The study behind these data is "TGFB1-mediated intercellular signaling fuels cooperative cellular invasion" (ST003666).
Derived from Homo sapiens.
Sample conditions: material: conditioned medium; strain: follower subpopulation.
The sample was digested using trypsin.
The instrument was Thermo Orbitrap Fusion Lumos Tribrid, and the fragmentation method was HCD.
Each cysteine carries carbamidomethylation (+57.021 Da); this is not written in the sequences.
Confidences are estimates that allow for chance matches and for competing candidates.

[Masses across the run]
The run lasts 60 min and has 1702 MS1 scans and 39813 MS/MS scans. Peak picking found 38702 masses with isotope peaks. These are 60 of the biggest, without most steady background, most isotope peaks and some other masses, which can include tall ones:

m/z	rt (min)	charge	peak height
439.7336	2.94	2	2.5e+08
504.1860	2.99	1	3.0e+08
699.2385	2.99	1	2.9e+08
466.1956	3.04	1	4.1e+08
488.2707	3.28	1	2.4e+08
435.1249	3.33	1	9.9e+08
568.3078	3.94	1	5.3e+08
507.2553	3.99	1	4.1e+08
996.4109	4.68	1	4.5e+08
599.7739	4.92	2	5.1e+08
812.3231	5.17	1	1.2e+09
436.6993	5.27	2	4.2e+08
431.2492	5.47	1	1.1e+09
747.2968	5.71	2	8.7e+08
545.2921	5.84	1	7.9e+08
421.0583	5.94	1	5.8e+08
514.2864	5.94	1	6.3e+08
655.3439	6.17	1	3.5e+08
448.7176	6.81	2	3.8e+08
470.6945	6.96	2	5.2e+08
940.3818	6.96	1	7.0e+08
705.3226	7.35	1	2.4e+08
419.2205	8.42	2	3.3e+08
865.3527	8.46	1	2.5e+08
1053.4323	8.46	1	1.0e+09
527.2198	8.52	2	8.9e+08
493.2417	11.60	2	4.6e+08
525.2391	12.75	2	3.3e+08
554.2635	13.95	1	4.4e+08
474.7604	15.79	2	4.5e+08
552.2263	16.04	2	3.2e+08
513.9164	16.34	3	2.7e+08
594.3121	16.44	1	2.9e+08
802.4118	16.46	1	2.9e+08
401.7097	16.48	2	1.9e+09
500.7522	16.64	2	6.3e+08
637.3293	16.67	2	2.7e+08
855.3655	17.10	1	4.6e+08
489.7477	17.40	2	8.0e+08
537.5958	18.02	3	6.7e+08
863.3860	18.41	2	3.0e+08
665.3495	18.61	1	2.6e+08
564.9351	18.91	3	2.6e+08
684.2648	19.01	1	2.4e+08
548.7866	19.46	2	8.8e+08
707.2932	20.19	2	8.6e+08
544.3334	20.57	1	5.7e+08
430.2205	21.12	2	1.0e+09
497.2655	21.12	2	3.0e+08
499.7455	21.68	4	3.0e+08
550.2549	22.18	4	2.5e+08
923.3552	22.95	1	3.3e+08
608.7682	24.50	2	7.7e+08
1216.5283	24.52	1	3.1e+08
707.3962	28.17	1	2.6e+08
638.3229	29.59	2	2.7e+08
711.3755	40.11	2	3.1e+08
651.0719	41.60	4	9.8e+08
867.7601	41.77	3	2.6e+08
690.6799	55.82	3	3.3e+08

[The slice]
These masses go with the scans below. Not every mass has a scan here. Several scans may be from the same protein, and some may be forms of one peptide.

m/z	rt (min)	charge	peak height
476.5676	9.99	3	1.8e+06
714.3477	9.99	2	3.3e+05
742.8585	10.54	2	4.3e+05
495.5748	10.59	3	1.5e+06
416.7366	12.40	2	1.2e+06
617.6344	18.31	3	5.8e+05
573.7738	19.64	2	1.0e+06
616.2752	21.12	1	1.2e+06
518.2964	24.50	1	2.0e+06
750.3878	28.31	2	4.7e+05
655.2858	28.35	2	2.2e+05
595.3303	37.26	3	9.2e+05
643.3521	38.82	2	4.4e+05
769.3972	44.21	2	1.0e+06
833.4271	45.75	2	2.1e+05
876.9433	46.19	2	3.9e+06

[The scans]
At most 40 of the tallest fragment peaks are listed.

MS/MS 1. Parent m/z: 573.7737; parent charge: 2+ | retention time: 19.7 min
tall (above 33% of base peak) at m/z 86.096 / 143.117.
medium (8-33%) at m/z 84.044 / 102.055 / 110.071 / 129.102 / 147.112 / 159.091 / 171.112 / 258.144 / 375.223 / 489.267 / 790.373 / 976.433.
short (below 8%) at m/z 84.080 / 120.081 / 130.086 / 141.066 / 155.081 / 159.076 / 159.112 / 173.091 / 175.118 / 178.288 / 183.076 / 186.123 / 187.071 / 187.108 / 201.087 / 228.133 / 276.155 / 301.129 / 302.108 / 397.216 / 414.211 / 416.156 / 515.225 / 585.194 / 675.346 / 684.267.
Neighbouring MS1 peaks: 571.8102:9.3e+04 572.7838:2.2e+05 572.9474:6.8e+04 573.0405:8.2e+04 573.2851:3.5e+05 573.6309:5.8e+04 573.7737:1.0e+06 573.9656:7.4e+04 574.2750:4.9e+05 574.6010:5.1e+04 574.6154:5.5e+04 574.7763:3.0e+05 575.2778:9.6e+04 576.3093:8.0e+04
Best candidate: GLGEDWNVEK
How sure: confident
Protein: Procollagen-lysine,2-oxoglutarate 5-dioxygenase 1 (PLOD1, Q02809)
Ions assigned: 143.117 is a2; 86.096 is immonium L/I; 171.112 is b2; 147.112 is y1; 102.055 is immonium E; 159.091 is immonium W; 489.267 is y4; 790.373 is y6; 129.102 is y1-H2O; 258.144 is y2-H2O; 375.223 is y3; 976.433 is y8; 84.044 is immonium E-H2O; 276.155 is y2; 675.346 is y5; 228.133 is b3; 301.129 is int. WN; 416.156 is int. DWN; 84.080 is immonium K-NH3; 187.071 is int. GE; 159.076 is int. GE-CO; 130.086 is y1-NH3; 515.225 is int. DWNV

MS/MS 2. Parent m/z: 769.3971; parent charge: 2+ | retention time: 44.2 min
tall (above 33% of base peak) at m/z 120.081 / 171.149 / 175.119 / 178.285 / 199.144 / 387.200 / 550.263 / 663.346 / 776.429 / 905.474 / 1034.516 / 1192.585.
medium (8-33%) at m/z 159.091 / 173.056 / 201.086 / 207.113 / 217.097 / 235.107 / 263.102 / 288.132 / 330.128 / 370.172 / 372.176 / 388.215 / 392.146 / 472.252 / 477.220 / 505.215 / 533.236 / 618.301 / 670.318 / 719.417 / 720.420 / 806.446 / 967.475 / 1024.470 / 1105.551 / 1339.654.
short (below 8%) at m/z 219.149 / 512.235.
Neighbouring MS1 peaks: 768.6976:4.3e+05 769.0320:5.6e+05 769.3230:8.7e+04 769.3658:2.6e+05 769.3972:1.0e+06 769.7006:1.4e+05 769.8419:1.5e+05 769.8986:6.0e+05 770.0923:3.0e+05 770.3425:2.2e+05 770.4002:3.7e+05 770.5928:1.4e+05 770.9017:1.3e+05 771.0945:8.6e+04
Best candidate: VVFSAEELIYPDR
How sure: confident
Protein: Procollagen-lysine,2-oxoglutarate 5-dioxygenase 1 (PLOD1, Q02809)
Ions assigned: 171.149 is a2; 175.119 is y1; 550.263 is y4; 120.081 is immonium F; 387.200 is y3; 776.429 is y6; 199.144 is b2; 663.346 is y5; 905.474 is y7; 1192.585 is y10; 1034.516 is y8; 370.172 is y3-NH3; 1105.551 is y9; 1339.654 is y11; 217.097 is int. FS-H2O; 533.236 is y4-NH3; 235.107 is int. FS; 207.113 is int. FS-CO; 201.086 is int. AE; 372.176 is int. EEL; 330.128 is int. AEE

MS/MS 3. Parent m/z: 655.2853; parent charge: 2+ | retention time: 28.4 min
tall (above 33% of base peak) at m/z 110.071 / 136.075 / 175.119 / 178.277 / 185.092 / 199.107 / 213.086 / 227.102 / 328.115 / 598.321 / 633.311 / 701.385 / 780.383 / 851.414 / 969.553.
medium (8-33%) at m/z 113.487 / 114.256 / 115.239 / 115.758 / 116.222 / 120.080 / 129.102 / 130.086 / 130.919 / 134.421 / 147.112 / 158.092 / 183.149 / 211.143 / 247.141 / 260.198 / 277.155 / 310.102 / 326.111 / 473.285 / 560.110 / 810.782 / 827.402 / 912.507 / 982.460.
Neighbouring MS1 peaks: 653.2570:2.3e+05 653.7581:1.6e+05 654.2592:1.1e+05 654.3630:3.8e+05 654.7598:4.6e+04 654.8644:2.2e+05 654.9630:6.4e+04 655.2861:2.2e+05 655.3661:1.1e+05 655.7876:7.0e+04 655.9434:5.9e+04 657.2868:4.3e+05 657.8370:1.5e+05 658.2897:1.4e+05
Best candidate: DPDMAFCANIR
How sure: confident
Protein: Procollagen-lysine,2-oxoglutarate 5-dioxygenase 1 (PLOD1, Q02809)
Ions assigned: 328.115 is b3; 851.414 is y7; 780.383 is y6; 213.086 is b2; 633.311 is y5; 185.092 is a2; 175.119 is y1; 120.080 is immonium F; 982.460 is y8; 310.102 is b3-H2O; 473.285 is y4; 158.092 is y1-NH3

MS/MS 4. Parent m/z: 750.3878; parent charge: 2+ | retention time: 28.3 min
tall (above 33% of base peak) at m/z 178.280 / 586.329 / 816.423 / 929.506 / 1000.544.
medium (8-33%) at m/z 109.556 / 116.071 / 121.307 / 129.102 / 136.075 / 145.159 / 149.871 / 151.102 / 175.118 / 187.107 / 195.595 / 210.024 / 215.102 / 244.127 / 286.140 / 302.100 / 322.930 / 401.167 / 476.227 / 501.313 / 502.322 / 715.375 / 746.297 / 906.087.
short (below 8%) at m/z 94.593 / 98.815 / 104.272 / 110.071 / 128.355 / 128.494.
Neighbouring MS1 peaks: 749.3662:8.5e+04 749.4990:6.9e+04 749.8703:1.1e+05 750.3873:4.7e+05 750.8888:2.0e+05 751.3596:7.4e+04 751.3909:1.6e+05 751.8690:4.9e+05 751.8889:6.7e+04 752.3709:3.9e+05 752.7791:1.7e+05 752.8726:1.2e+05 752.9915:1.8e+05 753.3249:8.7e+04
Best candidate: VDADVALTEPNSLR
How sure: confident
Protein: Procollagen-lysine,2-oxoglutarate 5-dioxygenase 1 (PLOD1, Q02809)
Ions assigned: 1000.544 is y9; 586.329 is y5; 816.423 is y7; 929.506 is y8; 401.167 is b4; 302.100 is int. DAD; 215.102 is b2; 715.375 is y6; 175.118 is y1; 187.107 is a2; 286.140 is b3

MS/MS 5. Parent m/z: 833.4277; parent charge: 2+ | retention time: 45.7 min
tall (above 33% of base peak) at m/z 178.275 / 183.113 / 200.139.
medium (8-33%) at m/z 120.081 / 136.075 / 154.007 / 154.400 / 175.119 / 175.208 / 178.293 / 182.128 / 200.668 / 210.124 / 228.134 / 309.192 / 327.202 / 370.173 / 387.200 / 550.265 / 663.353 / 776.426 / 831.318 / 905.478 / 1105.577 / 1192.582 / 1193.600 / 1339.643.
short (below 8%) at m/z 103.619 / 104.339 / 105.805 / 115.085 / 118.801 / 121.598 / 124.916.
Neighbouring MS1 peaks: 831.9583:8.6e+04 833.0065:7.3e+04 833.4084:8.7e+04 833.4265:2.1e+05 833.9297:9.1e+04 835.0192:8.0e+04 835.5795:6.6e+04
Against scan 2, this peptide measures about 128.06 Da heavier. Shared peaks include that scan's y1, y3, y4, y5, y6, y7, y10 and y11. Shifted by that mass: scan 2's b2 to 327.202 (b3 here).
Best candidate: QVVFSAEELIYPDR
How sure: confident
Protein: Procollagen-lysine,2-oxoglutarate 5-dioxygenase 1 (PLOD1, Q02809)
Ions assigned: 200.139 is a2; 550.265 is y4; 387.200 is y3; 228.134 is b2; 210.124 is b2-H2O; 1339.643 is y11; 120.081 is immonium F; 175.119 is y1; 905.478 is y7; 1192.582 is y10; 309.192 is b3-H2O; 663.353 is y5; 327.202 is b3; 776.426 is y6; 370.173 is y3-NH3; 136.075 is immonium Y

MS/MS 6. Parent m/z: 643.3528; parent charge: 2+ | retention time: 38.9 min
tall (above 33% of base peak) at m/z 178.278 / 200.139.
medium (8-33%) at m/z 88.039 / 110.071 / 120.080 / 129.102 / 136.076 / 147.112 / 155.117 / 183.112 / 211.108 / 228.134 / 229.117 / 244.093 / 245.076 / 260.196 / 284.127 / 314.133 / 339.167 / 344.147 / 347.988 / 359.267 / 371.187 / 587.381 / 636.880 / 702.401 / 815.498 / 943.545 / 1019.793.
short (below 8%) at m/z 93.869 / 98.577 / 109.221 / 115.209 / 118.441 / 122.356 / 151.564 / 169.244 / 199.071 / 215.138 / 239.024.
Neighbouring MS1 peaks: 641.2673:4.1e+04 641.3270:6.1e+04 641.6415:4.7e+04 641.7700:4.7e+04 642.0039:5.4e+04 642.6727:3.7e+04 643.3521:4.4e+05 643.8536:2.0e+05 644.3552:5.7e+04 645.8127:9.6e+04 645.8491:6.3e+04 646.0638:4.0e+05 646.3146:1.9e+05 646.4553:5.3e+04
Best candidate: NLDGALDEVVLK
How sure: confident
Protein: Procollagen-lysine,2-oxoglutarate 5-dioxygenase 1 (PLOD1, Q02809)
Ions assigned: 200.139 is a2; 211.108 is b2-NH3; 359.267 is y3; 228.134 is b2; 88.039 is immonium D; 129.102 is y1-H2O; 587.381 is y5; 147.112 is y1; 344.147 is int. DEV; 244.093 is int. DGA; 702.401 is y6; 943.545 is y9; 260.196 is y2

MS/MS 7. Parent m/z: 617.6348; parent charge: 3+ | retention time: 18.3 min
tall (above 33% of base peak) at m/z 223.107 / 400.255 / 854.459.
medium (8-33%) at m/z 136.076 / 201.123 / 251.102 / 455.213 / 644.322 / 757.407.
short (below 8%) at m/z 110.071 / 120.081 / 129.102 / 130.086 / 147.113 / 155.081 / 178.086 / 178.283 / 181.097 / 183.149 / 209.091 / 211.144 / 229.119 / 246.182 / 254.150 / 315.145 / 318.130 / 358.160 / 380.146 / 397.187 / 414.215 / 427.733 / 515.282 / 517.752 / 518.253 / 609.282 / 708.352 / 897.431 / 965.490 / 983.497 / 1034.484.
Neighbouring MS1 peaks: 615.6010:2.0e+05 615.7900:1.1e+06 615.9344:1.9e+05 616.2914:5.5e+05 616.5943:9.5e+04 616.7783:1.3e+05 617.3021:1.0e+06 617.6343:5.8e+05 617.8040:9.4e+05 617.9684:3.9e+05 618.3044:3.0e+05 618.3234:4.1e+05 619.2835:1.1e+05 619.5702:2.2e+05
Best candidate: VEEFLAQHGSEYQSVK
How sure: fairly confident
Protein: Procollagen-lysine,2-oxoglutarate 5-dioxygenase 1 (PLOD1, Q02809)
Ions assigned: 136.076 is immonium Y; 201.123 is a2; 897.431 is y8; 110.071 is immonium H; 120.081 is immonium F; 147.113 is y1; 229.119 is b2; 246.182 is y2; 358.160 is b3; 129.102 is y1-H2O; 518.253 is y9 2+ M+1; 130.086 is y1-NH3; 517.752 is y9 2+; 1034.484 is y9

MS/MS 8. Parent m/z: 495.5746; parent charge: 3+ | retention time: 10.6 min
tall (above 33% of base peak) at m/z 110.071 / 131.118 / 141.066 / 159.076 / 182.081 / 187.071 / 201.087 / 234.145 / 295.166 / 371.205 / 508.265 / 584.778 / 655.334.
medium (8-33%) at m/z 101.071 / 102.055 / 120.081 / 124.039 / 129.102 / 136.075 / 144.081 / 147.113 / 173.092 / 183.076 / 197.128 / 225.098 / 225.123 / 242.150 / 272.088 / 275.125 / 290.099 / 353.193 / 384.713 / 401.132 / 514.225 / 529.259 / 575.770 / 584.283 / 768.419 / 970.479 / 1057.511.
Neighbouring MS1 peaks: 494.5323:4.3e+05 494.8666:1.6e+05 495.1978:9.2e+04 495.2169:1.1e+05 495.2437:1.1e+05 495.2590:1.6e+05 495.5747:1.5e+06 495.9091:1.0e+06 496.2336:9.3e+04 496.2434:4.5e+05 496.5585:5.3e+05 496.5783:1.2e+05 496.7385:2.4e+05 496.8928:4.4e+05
Best candidate: GELQSSDLFHHSK
How sure: confident
Protein: Procollagen-lysine,2-oxoglutarate 5-dioxygenase 1 (PLOD1, Q02809)
Ions assigned: 159.076 is a2; 110.071 is immonium H; 371.205 is y3; 187.071 is b2; 508.265 is y4; 655.334 is y5; 584.778 is y10-NH3 2+; 234.145 is y2; 275.125 is int. HH; 120.081 is immonium F; 529.259 is y9 2+; 102.055 is immonium E; 242.150 is int. LQ; 353.193 is y3-H2O; 1057.511 is y9; 584.283 is y10-H2O 2+; 768.419 is y6; 290.099 is int. SSD; 225.098 is int. HS; 129.102 is y1-H2O; 147.113 is y1; 101.071 is immonium Q; 384.713 is y6 2+; 970.479 is y8; 272.088 is int. SSD-H2O

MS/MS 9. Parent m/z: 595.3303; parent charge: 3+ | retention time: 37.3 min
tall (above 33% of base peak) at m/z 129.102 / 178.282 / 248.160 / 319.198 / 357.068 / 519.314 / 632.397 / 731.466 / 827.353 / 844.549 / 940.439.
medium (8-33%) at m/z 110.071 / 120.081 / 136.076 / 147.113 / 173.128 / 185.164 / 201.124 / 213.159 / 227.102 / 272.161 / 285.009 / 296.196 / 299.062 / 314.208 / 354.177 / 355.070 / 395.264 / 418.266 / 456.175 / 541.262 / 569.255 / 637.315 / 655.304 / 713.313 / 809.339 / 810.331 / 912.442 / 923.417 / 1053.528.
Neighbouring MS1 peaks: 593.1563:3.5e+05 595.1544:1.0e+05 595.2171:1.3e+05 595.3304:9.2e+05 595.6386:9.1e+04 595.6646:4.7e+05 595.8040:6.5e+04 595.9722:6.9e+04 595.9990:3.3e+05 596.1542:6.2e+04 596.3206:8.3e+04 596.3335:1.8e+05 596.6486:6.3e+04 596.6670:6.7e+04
Best candidate: GDAKPEDNLLVLTVATK
How sure: confident
Protein: Procollagen-lysine,2-oxoglutarate 5-dioxygenase 1 (PLOD1, Q02809)
Ions assigned: 827.353 is b8; 731.466 is y7; 632.397 is y6; 519.314 is y5; 940.439 is b9; 319.198 is y3; 129.102 is y1-H2O; 844.549 is y8; 248.160 is y2; 296.196 is int. VLT-H2O; 185.164 is int. LV-CO; 418.266 is y4; 456.175 is int. PEDN; 713.313 is b7; 213.159 is int. LV; 569.255 is int. PEDNL; 810.331 is b8-NH3; 227.102 is int. PE; 912.442 is a9; 272.161 is int. TVA; 147.113 is y1; 314.208 is int. VLT; 809.339 is b8-H2O; 923.417 is b9-NH3; 354.177 is b4-H2O; 201.124 is y4-NH3 2+; 1053.528 is b10

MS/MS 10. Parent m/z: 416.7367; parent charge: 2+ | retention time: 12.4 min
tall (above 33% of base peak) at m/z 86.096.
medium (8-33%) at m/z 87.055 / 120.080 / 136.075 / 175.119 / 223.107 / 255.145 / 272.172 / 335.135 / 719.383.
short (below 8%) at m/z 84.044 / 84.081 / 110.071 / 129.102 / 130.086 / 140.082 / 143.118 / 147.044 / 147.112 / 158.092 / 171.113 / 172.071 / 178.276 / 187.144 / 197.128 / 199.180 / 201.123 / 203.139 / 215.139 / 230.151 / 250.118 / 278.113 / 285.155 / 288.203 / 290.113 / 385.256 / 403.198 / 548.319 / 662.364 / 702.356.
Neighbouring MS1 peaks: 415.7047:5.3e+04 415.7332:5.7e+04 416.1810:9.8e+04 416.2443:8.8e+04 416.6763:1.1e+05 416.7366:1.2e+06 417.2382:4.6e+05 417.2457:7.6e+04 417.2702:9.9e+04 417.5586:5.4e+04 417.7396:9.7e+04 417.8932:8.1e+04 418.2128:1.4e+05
Best candidate: LGNYIPR
How sure: confident
Protein: Procollagen-lysine,2-oxoglutarate 5-dioxygenase 1 (PLOD1, Q02809)
Ions assigned: 86.096 is immonium L/I; 272.172 is y2; 255.145 is y2-NH3; 136.075 is immonium Y; 175.119 is y1; 719.383 is y6; 87.055 is immonium N; 335.135 is int. GNY; 385.256 is y3; 250.118 is int. NY-CO; 171.113 is b2; 548.319 is y4; 143.118 is a2; 158.092 is y1-NH3; 662.364 is y5; 702.356 is y6-NH3; 172.071 is int. GN; 278.113 is int. NY; 285.155 is b3

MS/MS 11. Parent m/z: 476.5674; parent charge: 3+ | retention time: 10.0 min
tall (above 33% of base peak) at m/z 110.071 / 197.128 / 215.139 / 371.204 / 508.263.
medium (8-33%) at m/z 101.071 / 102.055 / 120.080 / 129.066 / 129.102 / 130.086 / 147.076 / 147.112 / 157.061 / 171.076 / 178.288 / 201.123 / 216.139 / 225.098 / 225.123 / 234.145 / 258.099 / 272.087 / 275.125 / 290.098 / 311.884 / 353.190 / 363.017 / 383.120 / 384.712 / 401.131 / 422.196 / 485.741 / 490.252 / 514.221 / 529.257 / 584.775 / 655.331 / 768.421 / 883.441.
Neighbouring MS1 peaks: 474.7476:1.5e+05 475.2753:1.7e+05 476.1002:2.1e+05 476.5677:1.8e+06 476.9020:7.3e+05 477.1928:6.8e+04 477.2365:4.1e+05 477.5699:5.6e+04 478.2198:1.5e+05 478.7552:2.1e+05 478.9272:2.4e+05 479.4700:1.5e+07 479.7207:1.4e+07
Relative to scan 8, this peptide measures about 57.02 Da lighter. Recurring here: that scan's y1, y2, y3, y4, y5, y6 and y6 2+.
Best candidate: ELQSSDLFHHSK
How sure: confident
Protein: Procollagen-lysine,2-oxoglutarate 5-dioxygenase 1 (PLOD1, Q02809)
Ions assigned: 215.139 is a2; 371.204 is y3; 110.071 is immonium H; 508.263 is y4; 655.331 is y5; 101.071 is immonium Q; 353.190 is y3-H2O; 275.125 is int. HH; 234.145 is y2; 225.123 is b2-H2O; 225.098 is int. HS; 120.080 is immonium F; 129.102 is y1-H2O; 768.421 is y6; 147.112 is y1; 272.087 is int. SSD-H2O; 584.775 is y10-NH3 2+; 290.098 is int. SSD; 490.252 is y4-H2O; 422.196 is int. FHH; 102.055 is a1; 485.741 is y8 2+; 384.712 is y6 2+; 883.441 is y7; 130.086 is y1-NH3

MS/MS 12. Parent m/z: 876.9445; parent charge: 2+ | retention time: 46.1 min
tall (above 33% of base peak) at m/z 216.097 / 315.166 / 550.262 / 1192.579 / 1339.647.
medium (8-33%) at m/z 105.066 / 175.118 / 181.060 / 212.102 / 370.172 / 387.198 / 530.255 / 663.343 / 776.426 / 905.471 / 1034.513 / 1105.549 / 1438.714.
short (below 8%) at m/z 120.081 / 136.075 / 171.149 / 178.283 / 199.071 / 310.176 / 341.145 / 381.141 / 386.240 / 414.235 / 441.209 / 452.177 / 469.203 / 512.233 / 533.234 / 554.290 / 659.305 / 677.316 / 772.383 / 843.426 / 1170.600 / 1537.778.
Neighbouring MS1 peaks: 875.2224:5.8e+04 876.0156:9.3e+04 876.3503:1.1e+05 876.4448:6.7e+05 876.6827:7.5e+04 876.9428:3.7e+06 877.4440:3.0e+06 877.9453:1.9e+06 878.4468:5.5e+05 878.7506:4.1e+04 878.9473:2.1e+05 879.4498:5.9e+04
Relative to scan 5, this peptide measures about 87.03 Da heavier. Shared peaks include that scan's y1, y3, y4, y5, y6, y7, y10 and y11. Moved by the same mass: scan 5's b2 to 315.166 (b3 here), b3 to 414.235 (b4 here).
Best candidate: SQVVFSAEELIYPDR
How sure: confident
Protein: Procollagen-lysine,2-oxoglutarate 5-dioxygenase 1 (PLOD1, Q02809)
Ions assigned: 216.097 is b2; 315.166 is b3; 1339.647 is y11; 1192.579 is y10; 550.262 is y4; 387.198 is y3; 175.118 is y1; 1438.714 is y12; 776.426 is y6; 905.471 is y7; 1105.549 is y9; 663.343 is y5; 1034.513 is y8; 370.172 is y3-NH3; 533.234 is y4-NH3; 199.071 is b2-NH3; 414.235 is b4; 1537.778 is y13; 136.075 is immonium Y; 120.081 is immonium F; 386.240 is a4

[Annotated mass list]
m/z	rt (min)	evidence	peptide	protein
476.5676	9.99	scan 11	ELQSSDLFHHSK	PLOD1
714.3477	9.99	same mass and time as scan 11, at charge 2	ELQSSDLFHHSK	PLOD1
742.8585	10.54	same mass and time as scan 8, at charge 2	GELQSSDLFHHSK	PLOD1
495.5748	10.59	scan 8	GELQSSDLFHHSK	PLOD1
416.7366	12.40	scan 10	LGNYIPR	PLOD1
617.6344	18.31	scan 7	VEEFLAQHGSEYQSVK	PLOD1
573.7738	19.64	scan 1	GLGEDWNVEK	PLOD1
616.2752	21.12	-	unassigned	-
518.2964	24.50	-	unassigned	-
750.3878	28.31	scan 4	VDADVALTEPNSLR	PLOD1
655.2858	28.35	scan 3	DPDMAFCANIR	PLOD1
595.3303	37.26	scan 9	GDAKPEDNLLVLTVATK	PLOD1
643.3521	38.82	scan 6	NLDGALDEVVLK	PLOD1
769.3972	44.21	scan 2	VVFSAEELIYPDR	PLOD1
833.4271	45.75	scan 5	QVVFSAEELIYPDR	PLOD1
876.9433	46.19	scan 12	SQVVFSAEELIYPDR	PLOD1

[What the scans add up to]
- Scans 1, 2, 3, 4, 5, 6, 7, 8, 9, 10, 11 and 12: 12 peptides of Procollagen-lysine,2-oxoglutarate 5-dioxygenase 1 (PLOD1, Q02809). These scans cover residues 20-36, 59-68, 122-136, 209-220, 253-259, 333-348, 381-394, 464-476 and 478-488 of its 727 residues.